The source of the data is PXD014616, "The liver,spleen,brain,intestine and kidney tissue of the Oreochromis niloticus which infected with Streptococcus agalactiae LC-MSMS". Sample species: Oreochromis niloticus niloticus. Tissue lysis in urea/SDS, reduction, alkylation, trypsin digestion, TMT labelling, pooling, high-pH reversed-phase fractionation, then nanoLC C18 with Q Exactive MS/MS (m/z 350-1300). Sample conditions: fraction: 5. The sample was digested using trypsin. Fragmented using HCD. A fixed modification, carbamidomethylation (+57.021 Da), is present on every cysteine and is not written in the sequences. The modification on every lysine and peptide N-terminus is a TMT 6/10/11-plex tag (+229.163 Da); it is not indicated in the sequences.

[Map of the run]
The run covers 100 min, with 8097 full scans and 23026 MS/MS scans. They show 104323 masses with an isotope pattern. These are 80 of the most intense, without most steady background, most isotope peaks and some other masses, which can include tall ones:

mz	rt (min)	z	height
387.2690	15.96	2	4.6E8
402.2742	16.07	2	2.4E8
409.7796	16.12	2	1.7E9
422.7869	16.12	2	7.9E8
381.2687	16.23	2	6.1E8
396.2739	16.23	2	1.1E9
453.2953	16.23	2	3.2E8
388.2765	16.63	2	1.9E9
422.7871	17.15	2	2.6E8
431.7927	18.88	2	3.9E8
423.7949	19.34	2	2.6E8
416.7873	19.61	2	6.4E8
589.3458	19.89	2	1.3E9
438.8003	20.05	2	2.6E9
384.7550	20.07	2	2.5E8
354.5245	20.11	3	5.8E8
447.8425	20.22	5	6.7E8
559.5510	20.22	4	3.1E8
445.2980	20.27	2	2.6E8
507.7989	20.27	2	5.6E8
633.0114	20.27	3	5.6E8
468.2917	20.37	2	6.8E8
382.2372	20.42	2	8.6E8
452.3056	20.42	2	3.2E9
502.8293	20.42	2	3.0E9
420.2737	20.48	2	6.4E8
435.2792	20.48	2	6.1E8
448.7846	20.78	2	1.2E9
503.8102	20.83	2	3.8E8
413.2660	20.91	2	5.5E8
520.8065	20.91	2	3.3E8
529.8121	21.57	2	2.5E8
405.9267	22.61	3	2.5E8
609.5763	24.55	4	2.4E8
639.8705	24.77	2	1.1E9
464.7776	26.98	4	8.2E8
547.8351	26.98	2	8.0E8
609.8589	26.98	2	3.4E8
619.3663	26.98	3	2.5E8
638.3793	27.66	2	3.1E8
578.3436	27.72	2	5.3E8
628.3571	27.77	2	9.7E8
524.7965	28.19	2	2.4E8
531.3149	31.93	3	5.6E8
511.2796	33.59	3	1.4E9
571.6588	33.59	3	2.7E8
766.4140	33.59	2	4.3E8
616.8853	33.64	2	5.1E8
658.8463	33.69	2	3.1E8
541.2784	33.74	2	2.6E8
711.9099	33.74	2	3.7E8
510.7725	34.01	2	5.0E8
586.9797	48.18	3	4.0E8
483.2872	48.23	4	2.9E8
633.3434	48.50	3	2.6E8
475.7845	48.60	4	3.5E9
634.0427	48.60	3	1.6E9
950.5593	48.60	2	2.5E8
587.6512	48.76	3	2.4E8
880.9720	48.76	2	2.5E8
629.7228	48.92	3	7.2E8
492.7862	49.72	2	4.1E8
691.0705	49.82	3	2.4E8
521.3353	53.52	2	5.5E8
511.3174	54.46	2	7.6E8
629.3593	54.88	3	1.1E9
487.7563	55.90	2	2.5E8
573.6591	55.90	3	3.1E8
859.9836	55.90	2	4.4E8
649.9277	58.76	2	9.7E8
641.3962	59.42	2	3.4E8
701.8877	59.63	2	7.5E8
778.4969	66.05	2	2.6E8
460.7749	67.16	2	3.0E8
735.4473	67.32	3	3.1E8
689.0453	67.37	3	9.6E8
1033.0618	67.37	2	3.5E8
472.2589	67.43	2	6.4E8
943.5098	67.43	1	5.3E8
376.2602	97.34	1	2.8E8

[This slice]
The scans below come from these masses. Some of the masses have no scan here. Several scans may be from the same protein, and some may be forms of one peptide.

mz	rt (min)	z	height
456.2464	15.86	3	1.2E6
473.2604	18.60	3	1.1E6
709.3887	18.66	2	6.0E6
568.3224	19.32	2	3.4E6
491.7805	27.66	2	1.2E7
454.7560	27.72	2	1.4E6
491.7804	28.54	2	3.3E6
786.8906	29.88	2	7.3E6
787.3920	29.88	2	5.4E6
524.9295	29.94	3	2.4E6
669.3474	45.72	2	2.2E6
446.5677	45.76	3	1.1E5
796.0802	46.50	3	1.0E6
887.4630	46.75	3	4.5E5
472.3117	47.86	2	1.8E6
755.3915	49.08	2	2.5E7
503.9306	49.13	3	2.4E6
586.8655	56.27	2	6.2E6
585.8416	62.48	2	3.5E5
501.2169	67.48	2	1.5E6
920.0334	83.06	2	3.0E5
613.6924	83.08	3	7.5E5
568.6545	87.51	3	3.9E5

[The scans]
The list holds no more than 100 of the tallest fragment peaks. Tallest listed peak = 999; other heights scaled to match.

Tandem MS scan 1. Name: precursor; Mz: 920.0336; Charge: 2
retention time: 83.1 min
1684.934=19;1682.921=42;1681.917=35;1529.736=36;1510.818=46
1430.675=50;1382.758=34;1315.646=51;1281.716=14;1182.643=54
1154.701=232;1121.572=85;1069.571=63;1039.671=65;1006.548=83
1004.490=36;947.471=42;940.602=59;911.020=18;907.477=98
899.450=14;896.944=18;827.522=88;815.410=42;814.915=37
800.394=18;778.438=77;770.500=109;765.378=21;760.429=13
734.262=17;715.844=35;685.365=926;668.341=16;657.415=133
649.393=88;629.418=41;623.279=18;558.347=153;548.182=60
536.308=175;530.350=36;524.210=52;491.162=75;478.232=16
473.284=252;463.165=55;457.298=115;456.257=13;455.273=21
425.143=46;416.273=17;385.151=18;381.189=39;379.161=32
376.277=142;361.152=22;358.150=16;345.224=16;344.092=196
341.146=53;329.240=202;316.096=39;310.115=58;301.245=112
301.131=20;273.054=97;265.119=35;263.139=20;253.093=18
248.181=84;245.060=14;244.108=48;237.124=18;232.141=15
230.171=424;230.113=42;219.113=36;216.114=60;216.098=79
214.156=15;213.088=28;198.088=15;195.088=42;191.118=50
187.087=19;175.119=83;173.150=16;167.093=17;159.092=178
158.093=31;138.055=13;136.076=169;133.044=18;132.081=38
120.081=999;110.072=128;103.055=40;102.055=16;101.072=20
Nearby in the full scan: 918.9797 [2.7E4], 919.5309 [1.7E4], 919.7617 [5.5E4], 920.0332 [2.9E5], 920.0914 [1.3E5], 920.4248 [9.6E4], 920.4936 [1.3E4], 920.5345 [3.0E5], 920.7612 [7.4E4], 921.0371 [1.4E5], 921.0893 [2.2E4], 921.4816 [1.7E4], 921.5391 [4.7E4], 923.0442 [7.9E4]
Rank 1: VQTVLGLVDPDQLGR
Reliability: 99%
Peak assignments: {"101.072": "immonium Q", "158.093": "y1-NH3", "175.119": "y1", "230.171": "whole tag", "232.141": "y2", "301.245": "a1", "329.240": "b1", "341.146": "int PDQ", "345.224": "y3", "455.273": "y4-H2O", "456.257": "y4-NH3", "457.298": "b2", "473.284": "y4", "530.350": "a3", "558.347": "b3", "629.418": "a4", "657.415": "b4", "668.341": "y6-NH3", "685.365": "y6", "770.500": "b5", "800.394": "y7", "827.522": "b6", "899.450": "y8", "911.020": "p-H2O++", "940.602": "b7", "1039.671": "b8", "1069.571": "y10", "1154.701": "b9", "1182.643": "y11", "1281.716": "y12", "1382.758": "y13", "1510.818": "y14"}

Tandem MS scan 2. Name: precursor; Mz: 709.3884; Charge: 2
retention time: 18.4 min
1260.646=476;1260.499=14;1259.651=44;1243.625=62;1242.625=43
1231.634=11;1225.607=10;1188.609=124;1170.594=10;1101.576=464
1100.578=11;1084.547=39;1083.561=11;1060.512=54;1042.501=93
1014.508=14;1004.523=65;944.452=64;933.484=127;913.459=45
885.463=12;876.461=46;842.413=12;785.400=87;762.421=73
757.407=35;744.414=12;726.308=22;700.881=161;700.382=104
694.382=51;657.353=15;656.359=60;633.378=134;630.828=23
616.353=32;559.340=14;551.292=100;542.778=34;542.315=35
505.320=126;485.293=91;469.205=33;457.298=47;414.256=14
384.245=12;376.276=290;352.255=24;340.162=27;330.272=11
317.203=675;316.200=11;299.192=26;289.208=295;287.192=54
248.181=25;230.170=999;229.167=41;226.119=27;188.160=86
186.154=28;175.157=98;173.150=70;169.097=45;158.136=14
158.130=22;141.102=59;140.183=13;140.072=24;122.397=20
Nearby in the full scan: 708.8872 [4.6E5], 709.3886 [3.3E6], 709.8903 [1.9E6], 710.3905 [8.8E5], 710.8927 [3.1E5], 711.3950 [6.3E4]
Rank 1: SPAGNEQEK
Reliability: 99%
Peak assignments: {"141.102": "int PA-CO", "169.097": "int PA", "226.119": "int PAG", "230.170": "whole tag", "289.208": "a1", "317.203": "b1", "340.162": "int PAGN", "376.276": "y1", "414.256": "b2", "457.298": "a3", "469.205": "int PAGNE", "485.293": "b3", "505.320": "y2", "542.315": "b4", "542.778": "y8-NH3++", "551.292": "y8++", "616.353": "y3-NH3", "633.378": "y3", "656.359": "b5", "700.382": "p-H2O++", "700.881": "p-NH3++", "744.414": "y4-H2O", "757.407": "a6", "762.421": "y4", "785.400": "b6", "876.461": "y5", "885.463": "a7", "913.459": "b7", "933.484": "y6", "1004.523": "y7", "1014.508": "a8", "1042.501": "b8", "1083.561": "y8-H2O", "1084.547": "y8-NH3", "1101.576": "y8"}

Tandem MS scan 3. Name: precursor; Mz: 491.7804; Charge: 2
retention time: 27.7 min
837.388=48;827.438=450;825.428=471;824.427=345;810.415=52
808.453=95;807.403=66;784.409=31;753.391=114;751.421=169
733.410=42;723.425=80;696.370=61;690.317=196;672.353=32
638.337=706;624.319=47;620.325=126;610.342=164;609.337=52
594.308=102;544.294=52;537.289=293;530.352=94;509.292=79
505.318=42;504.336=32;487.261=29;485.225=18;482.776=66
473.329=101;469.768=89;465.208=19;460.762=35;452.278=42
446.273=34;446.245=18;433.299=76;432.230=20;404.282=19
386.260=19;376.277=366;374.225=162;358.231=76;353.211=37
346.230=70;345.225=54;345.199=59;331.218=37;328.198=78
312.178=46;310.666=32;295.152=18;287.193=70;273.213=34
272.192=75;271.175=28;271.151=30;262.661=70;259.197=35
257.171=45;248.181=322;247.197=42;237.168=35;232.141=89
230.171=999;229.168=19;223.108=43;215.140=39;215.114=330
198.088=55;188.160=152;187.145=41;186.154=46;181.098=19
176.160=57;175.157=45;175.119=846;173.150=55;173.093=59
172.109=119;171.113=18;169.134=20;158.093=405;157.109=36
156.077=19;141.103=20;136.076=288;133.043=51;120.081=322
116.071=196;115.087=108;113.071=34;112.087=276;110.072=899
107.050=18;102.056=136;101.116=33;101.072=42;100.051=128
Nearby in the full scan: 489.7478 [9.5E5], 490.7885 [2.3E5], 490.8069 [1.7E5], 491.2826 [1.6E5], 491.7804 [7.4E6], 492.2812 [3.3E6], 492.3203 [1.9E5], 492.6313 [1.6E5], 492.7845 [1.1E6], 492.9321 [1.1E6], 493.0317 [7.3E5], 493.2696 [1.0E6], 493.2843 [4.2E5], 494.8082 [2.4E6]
Rank 1: GSYTLGR
Reliability: 50%
Next best: GSYTIGR, probability 50%
I/L variants: identical fragment masses.
Peak assignments (top candidate): {"112.087": "immonium R-NH3", "136.076": "immonium Y", "157.109": "y1-H2O", "158.093": "y1-NH3", "175.119": "y1", "215.114": "y2-NH3", "230.171": "whole tag", "232.141": "y2", "259.197": "a1", "287.193": "b1", "328.198": "y3-NH3", "345.225": "y3", "346.230": "a2", "374.225": "b2", "446.273": "y4", "482.776": "p-H2O++", "509.292": "a3", "537.289": "b3", "609.337": "y5", "610.342": "a4", "620.325": "b4-H2O", "638.337": "b4", "696.370": "y6", "723.425": "a5", "733.410": "b5-H2O", "751.421": "b5"}

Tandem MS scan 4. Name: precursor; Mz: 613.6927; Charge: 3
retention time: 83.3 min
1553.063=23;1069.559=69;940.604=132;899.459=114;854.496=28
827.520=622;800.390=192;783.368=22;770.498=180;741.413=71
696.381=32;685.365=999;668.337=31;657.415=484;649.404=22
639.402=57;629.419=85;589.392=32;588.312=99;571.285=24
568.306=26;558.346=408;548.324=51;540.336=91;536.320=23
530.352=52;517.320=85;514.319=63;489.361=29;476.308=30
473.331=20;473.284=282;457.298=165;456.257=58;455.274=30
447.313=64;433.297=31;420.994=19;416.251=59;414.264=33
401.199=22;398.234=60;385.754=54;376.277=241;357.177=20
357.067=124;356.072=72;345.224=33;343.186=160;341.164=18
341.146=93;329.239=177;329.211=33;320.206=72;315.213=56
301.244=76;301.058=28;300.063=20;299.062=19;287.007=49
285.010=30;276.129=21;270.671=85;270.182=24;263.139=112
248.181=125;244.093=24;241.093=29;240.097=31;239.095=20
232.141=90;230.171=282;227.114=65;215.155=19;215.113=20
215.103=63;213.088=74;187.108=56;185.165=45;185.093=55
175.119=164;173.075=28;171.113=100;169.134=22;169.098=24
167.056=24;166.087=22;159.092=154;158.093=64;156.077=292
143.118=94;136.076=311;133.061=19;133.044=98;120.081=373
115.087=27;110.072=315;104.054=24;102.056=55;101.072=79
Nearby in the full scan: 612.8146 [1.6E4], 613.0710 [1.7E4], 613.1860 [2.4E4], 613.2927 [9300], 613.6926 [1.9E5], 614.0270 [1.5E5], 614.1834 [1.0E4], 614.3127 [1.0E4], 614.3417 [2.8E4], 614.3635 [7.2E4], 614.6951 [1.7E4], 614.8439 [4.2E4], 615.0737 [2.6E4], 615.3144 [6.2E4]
The same neutral mass as scan 1, at another charge and at about the same time. Recurring here: that scan's y1, y2, y3, y4, y6, y7, y8 and y10.
Rank 1: VQTVLGLVDPDQLGR
Reliability: 99%
Peak assignments: {"101.072": "immonium Q", "143.118": "int LG-CO", "158.093": "y1-NH3", "171.113": "int LG", "175.119": "y1", "185.093": "int DP-CO", "187.108": "int VD-CO", "213.088": "int DP", "215.103": "int VD", "215.113": "y2-NH3", "230.171": "whole tag", "232.141": "y2", "244.093": "int DQ", "270.182": "int VLG", "301.244": "a1", "329.239": "b1", "341.146": "int PDQ", "343.186": "y6++", "345.224": "y3", "357.177": "int DQL", "455.274": "y4-H2O", "456.257": "y4-NH3", "457.298": "b2", "473.284": "y4", "530.352": "a3", "540.336": "b3-H2O", "558.346": "b3", "571.285": "y5-NH3", "588.312": "y5", "629.419": "a4", "639.402": "b4-H2O", "657.415": "b4", "668.337": "y6-NH3", "685.365": "y6", "770.498": "b5", "783.368": "y7-NH3", "800.390": "y7", "827.520": "b6", "899.459": "y8", "940.604": "b7", "1069.559": "y10"}

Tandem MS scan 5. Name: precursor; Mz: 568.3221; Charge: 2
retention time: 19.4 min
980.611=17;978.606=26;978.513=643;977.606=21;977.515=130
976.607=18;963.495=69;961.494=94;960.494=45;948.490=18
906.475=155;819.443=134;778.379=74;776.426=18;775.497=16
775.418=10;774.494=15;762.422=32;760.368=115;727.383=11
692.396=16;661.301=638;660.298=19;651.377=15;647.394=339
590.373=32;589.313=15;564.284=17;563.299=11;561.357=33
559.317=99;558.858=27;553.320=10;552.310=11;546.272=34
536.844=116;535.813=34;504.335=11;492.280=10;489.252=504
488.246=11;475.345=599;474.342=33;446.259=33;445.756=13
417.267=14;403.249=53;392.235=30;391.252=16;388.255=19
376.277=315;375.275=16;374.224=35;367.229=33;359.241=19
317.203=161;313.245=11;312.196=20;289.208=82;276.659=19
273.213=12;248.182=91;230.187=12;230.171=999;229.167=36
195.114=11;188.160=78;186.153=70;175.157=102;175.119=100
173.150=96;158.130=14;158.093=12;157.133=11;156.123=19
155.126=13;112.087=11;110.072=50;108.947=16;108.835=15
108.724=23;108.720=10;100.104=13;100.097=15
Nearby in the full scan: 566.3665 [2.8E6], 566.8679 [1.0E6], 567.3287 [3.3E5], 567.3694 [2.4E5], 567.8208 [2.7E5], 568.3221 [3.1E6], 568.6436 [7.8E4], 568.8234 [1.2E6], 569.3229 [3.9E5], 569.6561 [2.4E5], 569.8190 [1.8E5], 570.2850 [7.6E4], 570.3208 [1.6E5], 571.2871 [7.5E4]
Rank 1: SGDGDVK
Reliability: 99%
Peak assignments: {"230.171": "whole tag", "289.208": "a1", "317.203": "b1", "374.224": "b2", "376.277": "y1", "475.345": "y2", "489.252": "b3", "546.272": "b4", "559.317": "p-H2O++", "590.373": "y3", "647.394": "y4", "661.301": "b5", "760.368": "b6", "762.422": "y5", "819.443": "y6"}

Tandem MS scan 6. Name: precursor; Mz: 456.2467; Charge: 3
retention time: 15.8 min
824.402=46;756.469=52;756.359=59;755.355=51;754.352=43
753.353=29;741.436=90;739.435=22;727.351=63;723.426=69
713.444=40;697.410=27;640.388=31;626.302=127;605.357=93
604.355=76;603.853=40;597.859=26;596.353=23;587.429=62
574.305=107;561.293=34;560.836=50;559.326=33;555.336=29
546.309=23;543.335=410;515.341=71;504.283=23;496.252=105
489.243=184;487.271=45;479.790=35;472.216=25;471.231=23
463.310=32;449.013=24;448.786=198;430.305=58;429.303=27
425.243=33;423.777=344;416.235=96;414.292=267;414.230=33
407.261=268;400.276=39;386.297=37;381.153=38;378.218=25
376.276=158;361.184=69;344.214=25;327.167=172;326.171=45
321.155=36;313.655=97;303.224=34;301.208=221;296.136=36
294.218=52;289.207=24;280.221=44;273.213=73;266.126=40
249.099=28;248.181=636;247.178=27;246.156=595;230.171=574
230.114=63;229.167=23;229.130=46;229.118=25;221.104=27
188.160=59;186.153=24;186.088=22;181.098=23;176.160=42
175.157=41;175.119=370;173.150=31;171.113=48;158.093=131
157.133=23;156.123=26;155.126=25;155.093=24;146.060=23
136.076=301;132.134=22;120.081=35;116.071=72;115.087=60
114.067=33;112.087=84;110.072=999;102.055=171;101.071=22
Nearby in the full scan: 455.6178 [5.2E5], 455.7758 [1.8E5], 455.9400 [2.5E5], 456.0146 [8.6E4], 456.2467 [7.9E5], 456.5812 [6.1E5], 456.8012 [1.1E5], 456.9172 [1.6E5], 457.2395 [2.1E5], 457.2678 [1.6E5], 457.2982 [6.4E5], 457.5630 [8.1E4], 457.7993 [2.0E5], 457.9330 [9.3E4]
Rank 1: ALEPTHQDAR
Reliability: 99%
Peak assignments: {"101.071": "immonium Q", "102.055": "immonium E", "110.072": "immonium H", "112.087": "immonium R-NH3", "158.093": "y1-NH3", "175.119": "y1", "181.098": "y3++", "229.130": "y2-NH3", "230.171": "whole tag", "246.156": "y2", "266.126": "int HQ", "273.213": "a1", "301.208": "b1", "313.655": "y5++", "361.184": "y3", "381.153": "int HQD", "386.297": "a2", "414.292": "b2", "471.231": "y4-H2O", "472.216": "y4-NH3", "489.243": "y4", "515.341": "a3", "543.335": "b3", "561.293": "b8++", "626.302": "y5", "640.388": "b4", "713.444": "a5", "723.426": "b5-H2O", "727.351": "y6", "741.436": "b5", "824.402": "y7"}

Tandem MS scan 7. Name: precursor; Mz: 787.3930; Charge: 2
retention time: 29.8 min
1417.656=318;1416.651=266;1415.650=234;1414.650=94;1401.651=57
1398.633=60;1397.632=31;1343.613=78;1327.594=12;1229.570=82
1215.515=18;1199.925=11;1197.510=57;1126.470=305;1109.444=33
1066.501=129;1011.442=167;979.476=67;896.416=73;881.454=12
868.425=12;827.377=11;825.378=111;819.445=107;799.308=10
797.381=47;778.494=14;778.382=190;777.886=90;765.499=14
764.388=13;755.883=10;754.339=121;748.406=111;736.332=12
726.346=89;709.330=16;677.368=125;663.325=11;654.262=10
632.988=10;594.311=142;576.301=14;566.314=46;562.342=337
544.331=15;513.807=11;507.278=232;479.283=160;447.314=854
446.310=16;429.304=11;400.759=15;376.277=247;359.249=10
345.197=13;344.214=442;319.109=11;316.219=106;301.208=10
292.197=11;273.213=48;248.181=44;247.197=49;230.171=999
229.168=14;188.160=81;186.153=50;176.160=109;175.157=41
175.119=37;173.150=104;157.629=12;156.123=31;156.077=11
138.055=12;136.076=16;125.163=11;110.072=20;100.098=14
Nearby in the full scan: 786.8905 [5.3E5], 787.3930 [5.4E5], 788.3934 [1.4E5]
Rank 1: NYSCAADDAK at M+1
Reliability: 99%
Peak assignments: {"136.076": "immonium Y", "230.171": "whole tag", "316.219": "a1", "319.109": "int SCA", "344.214": "b1", "359.249": "y1-NH3", "376.277": "y1", "429.304": "y2-H2O", "447.314": "y2", "479.283": "a2", "507.278": "b2", "544.331": "y3-H2O", "562.342": "y3", "566.314": "a3", "576.301": "b3-H2O", "594.311": "b3", "677.368": "y4", "726.346": "a4", "736.332": "b4-H2O", "748.406": "y5", "754.339": "b4", "777.886": "p-H2O++", "778.382": "p-NH3++", "797.381": "a5", "819.445": "y6", "825.378": "b5", "868.425": "a6", "896.416": "b6", "979.476": "y7", "1011.442": "b7", "1066.501": "y8", "1109.444": "b8-NH3", "1126.470": "b8", "1197.510": "b9", "1229.570": "y9"}

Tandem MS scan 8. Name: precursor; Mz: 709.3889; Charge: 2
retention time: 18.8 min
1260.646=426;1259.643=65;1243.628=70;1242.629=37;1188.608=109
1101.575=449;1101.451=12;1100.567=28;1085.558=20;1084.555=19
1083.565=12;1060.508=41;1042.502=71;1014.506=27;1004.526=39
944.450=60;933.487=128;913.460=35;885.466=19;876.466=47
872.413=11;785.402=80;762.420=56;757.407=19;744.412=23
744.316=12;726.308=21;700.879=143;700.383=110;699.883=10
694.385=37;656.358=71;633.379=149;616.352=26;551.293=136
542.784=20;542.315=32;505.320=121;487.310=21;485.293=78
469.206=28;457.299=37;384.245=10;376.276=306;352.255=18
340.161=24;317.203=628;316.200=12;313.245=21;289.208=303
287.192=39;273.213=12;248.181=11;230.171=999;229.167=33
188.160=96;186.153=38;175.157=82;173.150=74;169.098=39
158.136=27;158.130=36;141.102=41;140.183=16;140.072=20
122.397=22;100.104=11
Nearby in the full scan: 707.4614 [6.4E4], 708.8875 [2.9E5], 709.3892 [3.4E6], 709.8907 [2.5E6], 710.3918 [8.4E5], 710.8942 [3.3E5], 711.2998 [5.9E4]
The same precursor as scan 2 and at about the same time. The peaks in common include that scan's y2, y3, y4, y5, y6, y7, y8 and y8++.
Rank 1: SPAGNEQEK
Reliability: 99%
Peak assignments: {"141.102": "int PA-CO", "169.098": "int PA", "230.171": "whole tag", "289.208": "a1", "317.203": "b1", "340.161": "int PAGN", "376.276": "y1", "457.299": "a3", "469.206": "int PAGNE", "485.293": "b3", "487.310": "y2-H2O", "505.320": "y2", "542.315": "b4", "542.784": "y8-NH3++", "551.293": "y8++", "616.352": "y3-NH3", "633.379": "y3", "656.358": "b5", "700.383": "p-H2O++", "700.879": "p-NH3++", "744.412": "y4-H2O", "757.407": "a6", "762.420": "y4", "785.402": "b6", "876.466": "y5", "885.466": "a7", "913.460": "b7", "933.487": "y6", "1004.526": "y7", "1014.506": "a8", "1042.502": "b8", "1083.565": "y8-H2O", "1084.555": "y8-NH3", "1085.558": "y8-NH3 isotope", "1101.575": "y8"}

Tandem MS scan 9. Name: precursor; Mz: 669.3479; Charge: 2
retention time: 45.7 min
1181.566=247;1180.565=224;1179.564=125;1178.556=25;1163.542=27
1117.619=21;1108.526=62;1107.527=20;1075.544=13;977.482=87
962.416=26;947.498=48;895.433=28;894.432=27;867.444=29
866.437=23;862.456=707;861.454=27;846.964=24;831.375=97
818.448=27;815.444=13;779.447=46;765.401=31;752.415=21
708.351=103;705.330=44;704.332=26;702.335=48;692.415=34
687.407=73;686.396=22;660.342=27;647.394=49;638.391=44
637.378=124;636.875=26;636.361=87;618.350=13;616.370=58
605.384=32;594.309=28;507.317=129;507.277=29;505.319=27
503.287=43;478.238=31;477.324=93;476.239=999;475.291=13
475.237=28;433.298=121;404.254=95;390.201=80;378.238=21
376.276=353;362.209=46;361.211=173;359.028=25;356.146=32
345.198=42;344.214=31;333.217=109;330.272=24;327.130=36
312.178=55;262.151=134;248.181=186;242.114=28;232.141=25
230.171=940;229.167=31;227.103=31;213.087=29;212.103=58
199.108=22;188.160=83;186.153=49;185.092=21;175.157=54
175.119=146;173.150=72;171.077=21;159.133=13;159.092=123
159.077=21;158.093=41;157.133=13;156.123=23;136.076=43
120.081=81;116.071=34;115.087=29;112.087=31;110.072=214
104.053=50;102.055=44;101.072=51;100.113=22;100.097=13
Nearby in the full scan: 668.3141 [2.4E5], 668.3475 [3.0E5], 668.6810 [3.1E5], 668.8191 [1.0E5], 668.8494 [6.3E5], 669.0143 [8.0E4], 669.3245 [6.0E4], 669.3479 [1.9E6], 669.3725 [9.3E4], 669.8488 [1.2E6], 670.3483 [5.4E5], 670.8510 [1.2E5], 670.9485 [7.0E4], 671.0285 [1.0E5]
Rank 1: MDPEEMK
Reliability: 99%
Peak assignments: {"102.055": "immonium E", "104.053": "immonium M", "230.171": "whole tag", "333.217": "a1", "356.146": "int PEE", "361.211": "b1", "376.276": "y1", "476.239": "b2", "507.317": "y2", "618.350": "y3-H2O", "636.361": "y3", "660.342": "p-H2O++", "702.335": "b4", "765.401": "y4", "831.375": "b5", "862.456": "y5", "962.416": "b6", "977.482": "y6"}

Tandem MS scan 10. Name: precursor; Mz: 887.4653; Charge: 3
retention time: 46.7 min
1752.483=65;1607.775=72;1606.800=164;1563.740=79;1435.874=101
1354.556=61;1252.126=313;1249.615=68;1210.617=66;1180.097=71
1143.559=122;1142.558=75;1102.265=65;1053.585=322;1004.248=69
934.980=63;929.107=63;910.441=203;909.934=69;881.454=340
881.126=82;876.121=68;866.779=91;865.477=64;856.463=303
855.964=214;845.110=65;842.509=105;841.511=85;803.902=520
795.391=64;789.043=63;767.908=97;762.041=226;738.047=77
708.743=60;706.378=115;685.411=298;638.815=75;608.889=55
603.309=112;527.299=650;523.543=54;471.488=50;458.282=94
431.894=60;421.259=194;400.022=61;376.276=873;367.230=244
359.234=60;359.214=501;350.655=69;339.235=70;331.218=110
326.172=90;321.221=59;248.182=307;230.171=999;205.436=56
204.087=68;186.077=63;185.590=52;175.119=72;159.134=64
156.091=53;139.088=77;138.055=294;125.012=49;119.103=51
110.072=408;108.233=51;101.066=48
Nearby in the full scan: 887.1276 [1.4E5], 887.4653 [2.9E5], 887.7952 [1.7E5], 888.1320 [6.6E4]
Rank 1: EVFGETLNESRDPDRPPDK at M+1
Reliability: 90%
Peak assignments: {"230.171": "whole tag", "331.218": "a1", "359.214": "b1", "376.276": "y1", "421.259": "y5++", "458.282": "b2", "527.299": "y7++", "685.411": "y4", "706.378": "y10++", "795.391": "b12-NH3++", "803.902": "b12++", "841.511": "y5", "842.509": "y5 isotope", "881.126": "p-H2O+++", "881.454": "p-NH3+++", "909.934": "b14++", "910.441": "b14++ isotope", "934.980": "y14++", "1053.585": "y7", "1142.558": "b18++", "1606.800": "b12"}

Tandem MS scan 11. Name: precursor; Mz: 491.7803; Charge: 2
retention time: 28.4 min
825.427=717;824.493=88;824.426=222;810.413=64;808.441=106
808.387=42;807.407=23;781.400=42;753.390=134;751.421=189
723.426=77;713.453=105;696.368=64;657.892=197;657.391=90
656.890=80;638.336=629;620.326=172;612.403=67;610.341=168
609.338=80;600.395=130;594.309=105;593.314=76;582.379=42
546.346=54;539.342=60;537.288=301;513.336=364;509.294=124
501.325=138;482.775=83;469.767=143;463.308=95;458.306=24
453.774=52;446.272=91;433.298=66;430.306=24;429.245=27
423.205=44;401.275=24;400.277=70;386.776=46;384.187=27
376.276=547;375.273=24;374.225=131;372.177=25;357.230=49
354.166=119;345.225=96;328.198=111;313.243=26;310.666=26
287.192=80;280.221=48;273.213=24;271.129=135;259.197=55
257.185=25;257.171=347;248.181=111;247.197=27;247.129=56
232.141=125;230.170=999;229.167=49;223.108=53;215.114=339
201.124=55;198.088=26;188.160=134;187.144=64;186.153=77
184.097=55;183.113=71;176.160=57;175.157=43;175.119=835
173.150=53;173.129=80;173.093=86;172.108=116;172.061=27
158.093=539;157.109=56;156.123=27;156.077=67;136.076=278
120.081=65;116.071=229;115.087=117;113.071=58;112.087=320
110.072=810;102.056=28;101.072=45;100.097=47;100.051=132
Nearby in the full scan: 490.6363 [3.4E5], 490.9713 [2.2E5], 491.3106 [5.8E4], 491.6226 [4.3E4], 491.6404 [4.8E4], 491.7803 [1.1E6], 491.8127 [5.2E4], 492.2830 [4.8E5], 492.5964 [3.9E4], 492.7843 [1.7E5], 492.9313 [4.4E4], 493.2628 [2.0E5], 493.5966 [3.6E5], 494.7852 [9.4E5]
Rank 1: GSYTLGR
Reliability: 50%
Next best: GSYTIGR, probability 50%
I/L variants: identical fragment masses.
Peak assignments (top candidate): {"112.087": "immonium R-NH3", "136.076": "immonium Y", "157.109": "y1-H2O", "158.093": "y1-NH3", "175.119": "y1", "215.114": "y2-NH3", "230.170": "whole tag", "232.141": "y2", "259.197": "a1", "287.192": "b1", "328.198": "y3-NH3", "345.225": "y3", "374.225": "b2", "429.245": "y4-NH3", "446.272": "y4", "482.775": "p-H2O++", "509.294": "a3", "537.288": "b3", "609.338": "y5", "610.341": "a4", "620.326": "b4-H2O", "638.336": "b4", "696.368": "y6", "723.426": "a5", "751.421": "b5", "808.441": "b6"}

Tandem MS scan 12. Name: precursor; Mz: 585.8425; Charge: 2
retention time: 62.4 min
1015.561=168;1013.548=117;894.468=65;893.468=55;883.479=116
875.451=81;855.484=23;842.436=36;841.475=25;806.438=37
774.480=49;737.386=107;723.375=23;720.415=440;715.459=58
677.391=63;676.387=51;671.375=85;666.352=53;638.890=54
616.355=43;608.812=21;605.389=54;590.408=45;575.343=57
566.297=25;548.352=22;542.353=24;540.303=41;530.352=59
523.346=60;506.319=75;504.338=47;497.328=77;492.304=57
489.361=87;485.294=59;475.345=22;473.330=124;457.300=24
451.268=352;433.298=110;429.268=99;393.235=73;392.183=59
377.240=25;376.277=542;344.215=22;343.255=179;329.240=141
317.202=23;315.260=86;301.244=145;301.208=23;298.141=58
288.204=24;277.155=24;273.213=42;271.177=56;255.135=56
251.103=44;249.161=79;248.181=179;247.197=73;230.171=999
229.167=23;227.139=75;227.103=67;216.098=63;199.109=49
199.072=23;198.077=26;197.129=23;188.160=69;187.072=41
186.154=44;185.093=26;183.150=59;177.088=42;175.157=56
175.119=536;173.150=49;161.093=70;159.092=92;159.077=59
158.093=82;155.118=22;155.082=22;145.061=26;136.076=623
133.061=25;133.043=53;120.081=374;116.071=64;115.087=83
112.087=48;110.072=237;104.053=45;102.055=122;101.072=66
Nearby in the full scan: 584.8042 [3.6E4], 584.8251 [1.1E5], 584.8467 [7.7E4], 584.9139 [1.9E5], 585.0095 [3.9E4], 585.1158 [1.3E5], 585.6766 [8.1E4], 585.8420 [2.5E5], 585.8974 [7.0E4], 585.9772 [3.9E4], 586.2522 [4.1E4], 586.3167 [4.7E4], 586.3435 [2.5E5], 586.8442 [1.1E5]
Rank 1: YVLDYLR
Reliability: 99%
Peak assignments: {"112.087": "immonium R-NH3", "136.076": "immonium Y", "158.093": "y1-NH3", "175.119": "y1", "230.171": "whole tag", "271.177": "y2-NH3", "288.204": "y2", "392.183": "int LDY", "393.235": "b1", "451.268": "y3", "492.304": "b2", "566.297": "y4", "605.389": "b3", "720.415": "b4", "855.484": "a5", "883.479": "b5"}

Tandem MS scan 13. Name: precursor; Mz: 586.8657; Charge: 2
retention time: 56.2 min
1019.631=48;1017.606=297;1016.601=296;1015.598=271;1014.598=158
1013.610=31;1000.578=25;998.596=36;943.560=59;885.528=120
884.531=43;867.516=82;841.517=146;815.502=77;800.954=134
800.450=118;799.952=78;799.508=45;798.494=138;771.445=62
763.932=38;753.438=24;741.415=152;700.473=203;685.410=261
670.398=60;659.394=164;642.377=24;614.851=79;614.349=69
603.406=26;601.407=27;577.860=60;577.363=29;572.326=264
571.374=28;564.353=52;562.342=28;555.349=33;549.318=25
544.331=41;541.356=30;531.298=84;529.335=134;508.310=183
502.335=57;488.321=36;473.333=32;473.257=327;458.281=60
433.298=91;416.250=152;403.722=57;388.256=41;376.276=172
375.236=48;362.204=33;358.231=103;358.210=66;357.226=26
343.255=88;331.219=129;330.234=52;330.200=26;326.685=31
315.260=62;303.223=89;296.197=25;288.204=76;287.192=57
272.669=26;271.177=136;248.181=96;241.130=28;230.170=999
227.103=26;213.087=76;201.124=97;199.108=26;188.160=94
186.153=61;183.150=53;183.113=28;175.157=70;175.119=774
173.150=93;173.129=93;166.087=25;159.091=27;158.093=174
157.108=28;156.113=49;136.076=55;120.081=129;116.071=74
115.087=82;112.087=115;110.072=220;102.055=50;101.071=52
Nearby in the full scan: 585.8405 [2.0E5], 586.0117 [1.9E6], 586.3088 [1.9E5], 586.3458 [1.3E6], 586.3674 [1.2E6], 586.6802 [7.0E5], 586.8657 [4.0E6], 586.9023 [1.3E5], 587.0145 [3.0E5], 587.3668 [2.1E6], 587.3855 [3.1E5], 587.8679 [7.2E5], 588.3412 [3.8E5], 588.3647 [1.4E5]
Rank 1: QDVILSLR
Reliability: 99%
Peak assignments: {"101.071": "immonium Q", "112.087": "immonium R-NH3", "157.108": "y1-H2O", "158.093": "y1-NH3", "175.119": "y1", "230.170": "whole tag", "271.177": "y2-NH3", "288.204": "y2", "330.234": "a1", "357.226": "y3-H2O", "358.210": "y3-NH3", "358.231": "b1", "375.236": "y3", "473.257": "b2", "488.321": "y4", "544.331": "a3", "572.326": "b3", "577.860": "p-H2O++", "601.407": "y5", "685.410": "b4", "700.473": "y6", "798.494": "b5", "815.502": "y7", "867.516": "b6-H2O", "885.528": "b6"}

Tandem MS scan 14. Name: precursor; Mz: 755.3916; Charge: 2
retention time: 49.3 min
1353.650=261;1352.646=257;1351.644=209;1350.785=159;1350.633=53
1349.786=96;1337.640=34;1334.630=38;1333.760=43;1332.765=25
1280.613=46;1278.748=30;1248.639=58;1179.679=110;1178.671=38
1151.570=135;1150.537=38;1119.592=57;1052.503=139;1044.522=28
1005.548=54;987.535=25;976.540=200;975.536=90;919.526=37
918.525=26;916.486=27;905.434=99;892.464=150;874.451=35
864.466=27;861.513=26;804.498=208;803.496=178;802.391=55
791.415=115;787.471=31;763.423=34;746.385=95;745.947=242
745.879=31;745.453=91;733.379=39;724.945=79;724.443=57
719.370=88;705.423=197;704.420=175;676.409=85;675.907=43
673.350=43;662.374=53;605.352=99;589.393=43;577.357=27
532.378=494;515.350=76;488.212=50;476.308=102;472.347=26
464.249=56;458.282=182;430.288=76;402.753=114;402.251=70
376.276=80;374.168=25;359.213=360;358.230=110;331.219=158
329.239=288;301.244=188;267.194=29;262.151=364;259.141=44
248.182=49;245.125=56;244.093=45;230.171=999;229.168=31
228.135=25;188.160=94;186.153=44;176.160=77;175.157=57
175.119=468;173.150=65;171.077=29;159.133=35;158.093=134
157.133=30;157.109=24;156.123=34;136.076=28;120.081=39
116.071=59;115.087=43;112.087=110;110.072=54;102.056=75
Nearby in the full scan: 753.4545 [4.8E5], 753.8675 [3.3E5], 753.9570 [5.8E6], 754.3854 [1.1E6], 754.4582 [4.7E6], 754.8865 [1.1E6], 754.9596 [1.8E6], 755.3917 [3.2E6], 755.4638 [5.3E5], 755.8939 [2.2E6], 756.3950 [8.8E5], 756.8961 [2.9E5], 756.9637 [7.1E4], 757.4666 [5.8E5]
Rank 1: EVFGETLNESR
Reliability: 99%
Peak assignments: {"102.056": "immonium E", "112.087": "immonium R-NH3", "120.081": "immonium F", "157.109": "y1-H2O", "158.093": "y1-NH3", "175.119": "y1", "230.171": "whole tag", "245.125": "y2-NH3", "262.151": "y2", "331.219": "a1", "359.213": "b1", "374.168": "y3-NH3", "430.288": "a2", "458.282": "b2", "488.212": "y4-NH3", "577.357": "a3", "605.352": "b3", "662.374": "b4", "719.370": "y6", "746.385": "p-H2O++", "763.423": "a5", "791.415": "b5", "864.466": "a6", "874.451": "b6-H2O", "892.464": "b6", "905.434": "y8", "987.535": "b7-H2O", "1005.548": "b7", "1052.503": "y9", "1119.592": "b8", "1151.570": "y10", "1248.639": "b9"}
Likely co-fragmented peptide: VFLDGVDKR (2+), giving b2 476.308, y2 532.378, b3 589.393, b4 704.420, y5 803.496, y6 918.525, b7 975.536, y8 1178.671

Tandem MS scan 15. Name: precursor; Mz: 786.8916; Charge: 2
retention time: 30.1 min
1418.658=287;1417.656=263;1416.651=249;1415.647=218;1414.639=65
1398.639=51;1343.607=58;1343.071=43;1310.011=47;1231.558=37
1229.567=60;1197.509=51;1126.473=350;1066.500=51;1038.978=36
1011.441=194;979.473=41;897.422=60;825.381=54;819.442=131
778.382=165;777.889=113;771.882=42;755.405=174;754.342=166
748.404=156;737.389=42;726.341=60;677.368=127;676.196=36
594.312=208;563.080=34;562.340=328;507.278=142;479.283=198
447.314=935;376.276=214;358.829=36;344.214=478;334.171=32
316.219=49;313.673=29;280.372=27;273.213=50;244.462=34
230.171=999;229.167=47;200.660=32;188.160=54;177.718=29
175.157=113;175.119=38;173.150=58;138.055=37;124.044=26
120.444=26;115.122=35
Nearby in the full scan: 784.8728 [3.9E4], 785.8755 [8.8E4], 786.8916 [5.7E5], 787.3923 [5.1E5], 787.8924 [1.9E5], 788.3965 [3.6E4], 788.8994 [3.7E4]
Rank 1: NYSCAADDAK
Reliability: 99%
Peak assignments: {"230.171": "whole tag", "316.219": "a1", "344.214": "b1", "376.276": "y1", "447.314": "y2", "479.283": "a2", "507.278": "b2", "562.340": "y3", "594.312": "b3", "677.368": "y4", "726.341": "a4", "748.404": "y5", "754.342": "b4", "777.889": "p-H2O++", "778.382": "p-NH3++", "819.442": "y6", "825.381": "b5", "979.473": "y7", "1011.441": "b7", "1066.500": "y8", "1126.473": "b8", "1197.509": "b9", "1229.567": "y9"}

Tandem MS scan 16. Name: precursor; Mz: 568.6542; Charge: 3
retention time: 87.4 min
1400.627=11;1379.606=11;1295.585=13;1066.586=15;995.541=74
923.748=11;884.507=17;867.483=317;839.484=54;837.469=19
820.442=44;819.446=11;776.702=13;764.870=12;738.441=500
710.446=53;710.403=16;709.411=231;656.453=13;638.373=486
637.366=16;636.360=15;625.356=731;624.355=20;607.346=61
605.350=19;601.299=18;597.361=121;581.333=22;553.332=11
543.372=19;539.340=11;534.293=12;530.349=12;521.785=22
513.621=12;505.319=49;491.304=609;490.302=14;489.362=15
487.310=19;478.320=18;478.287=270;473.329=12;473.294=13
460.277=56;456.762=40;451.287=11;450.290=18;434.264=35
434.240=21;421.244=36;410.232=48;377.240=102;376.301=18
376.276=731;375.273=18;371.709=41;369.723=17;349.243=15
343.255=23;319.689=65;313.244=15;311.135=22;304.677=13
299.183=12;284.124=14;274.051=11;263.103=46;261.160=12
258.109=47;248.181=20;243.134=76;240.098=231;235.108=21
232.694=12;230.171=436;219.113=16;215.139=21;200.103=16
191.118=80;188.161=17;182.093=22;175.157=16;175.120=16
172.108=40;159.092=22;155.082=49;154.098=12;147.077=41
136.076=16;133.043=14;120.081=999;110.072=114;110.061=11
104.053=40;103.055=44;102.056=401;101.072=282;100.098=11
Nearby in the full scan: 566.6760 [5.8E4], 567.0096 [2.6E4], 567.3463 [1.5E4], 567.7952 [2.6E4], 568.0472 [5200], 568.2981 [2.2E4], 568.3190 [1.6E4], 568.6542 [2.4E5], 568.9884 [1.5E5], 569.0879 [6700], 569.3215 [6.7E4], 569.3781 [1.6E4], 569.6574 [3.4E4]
Rank 1: FTFLEQAFDK
Reliability: 99%
Peak assignments: {"101.072": "immonium Q", "102.056": "immonium E", "120.081": "immonium F", "172.108": "int QA-CO", "191.118": "int AF-CO", "200.103": "int QA", "215.139": "int LE-CO", "219.113": "int AF", "230.171": "whole tag", "235.108": "int FD-CO", "240.098": "int EQ-H2O", "243.134": "int LE", "258.109": "int EQ", "261.160": "int FL", "263.103": "int FD", "319.689": "y3++", "349.243": "a1", "376.276": "y1", "377.240": "b1", "410.232": "y5-H2O++", "450.290": "a2", "460.277": "b2-H2O", "473.294": "y2-H2O", "478.287": "b2", "491.304": "y2", "597.361": "a3", "607.346": "b3-H2O", "625.356": "b3", "638.373": "y3", "709.411": "y4", "710.446": "a4", "738.441": "b4", "820.442": "y5-NH3", "837.469": "y5", "839.484": "a5", "867.483": "b5", "995.541": "b6", "1066.586": "b7"}

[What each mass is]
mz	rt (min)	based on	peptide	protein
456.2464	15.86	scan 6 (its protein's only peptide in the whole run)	ALEPTHQDAR	Zinc finger protein 135 (A0A669DCF9) (rests on one peptide)
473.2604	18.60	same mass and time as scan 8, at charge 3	SPAGNEQEK	dub
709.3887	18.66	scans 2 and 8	SPAGNEQEK	dub
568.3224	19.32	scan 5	SGDGDVK	dub
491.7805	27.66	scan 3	GSYTLGR (I or L uncertain)	Potassium channel tetramerisation domain containing 12.2 (A0A669C0Z0)
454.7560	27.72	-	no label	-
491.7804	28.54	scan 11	GSYTLGR (I or L uncertain)	Potassium channel tetramerisation domain containing 12.2 (A0A669C0Z0)
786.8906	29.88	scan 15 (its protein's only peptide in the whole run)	NYSCAADDAK	SUGT1 (rests on one peptide)
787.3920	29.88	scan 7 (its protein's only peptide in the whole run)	NYSCAADDAK at M+1	SUGT1 (rests on one peptide)
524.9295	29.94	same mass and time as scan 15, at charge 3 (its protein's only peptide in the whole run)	NYSCAADDAK	SUGT1 (rests on one peptide)
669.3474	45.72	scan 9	MDPEEMK	TOMM5
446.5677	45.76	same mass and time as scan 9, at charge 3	MDPEEMK	TOMM5
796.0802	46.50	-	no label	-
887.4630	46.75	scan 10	EVFGETLNESRDPDRPPDK at M+1	Potassium channel tetramerisation domain containing 12.2 (A0A669C0Z0)
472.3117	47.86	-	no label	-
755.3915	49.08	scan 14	EVFGETLNESR	Potassium channel tetramerisation domain containing 12.2 (A0A669C0Z0)
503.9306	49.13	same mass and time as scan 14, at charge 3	EVFGETLNESR	Potassium channel tetramerisation domain containing 12.2 (A0A669C0Z0)
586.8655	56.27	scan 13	QDVILSLR	TOMM5
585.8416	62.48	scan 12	YVLDYLR	a variant or close relative of Potassium channel tetramerisation domain containing 12.2 (A0A669C0Z0)
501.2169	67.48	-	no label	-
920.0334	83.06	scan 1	VQTVLGLVDPDQLGR	PTER
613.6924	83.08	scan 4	VQTVLGLVDPDQLGR	PTER
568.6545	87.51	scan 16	FTFLEQAFDK	a variant or close relative of Potassium channel tetramerisation domain containing 12.2 (A0A669C0Z0)

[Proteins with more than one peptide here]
- Scans 2, 5 and 8: 2 peptides of CapZ-interacting protein (dub, I3JKG3). These scans cover residues 70-78 and 289-295 of its 373 residues.
- Scans 3, 10, 11, 12, 14 and 16: 5 peptides of Potassium channel tetramerisation domain containing 12.2 (LOC100696715, A0A669C0Z0) or of its close relatives.
- Scans 9 and 13: 2 peptides of Translocase of outer mitochondrial membrane 5 homolog (yeast) (TOMM5, A0A669EVC4). These scans cover residues 11-17 and 22-29 of its 51 residues.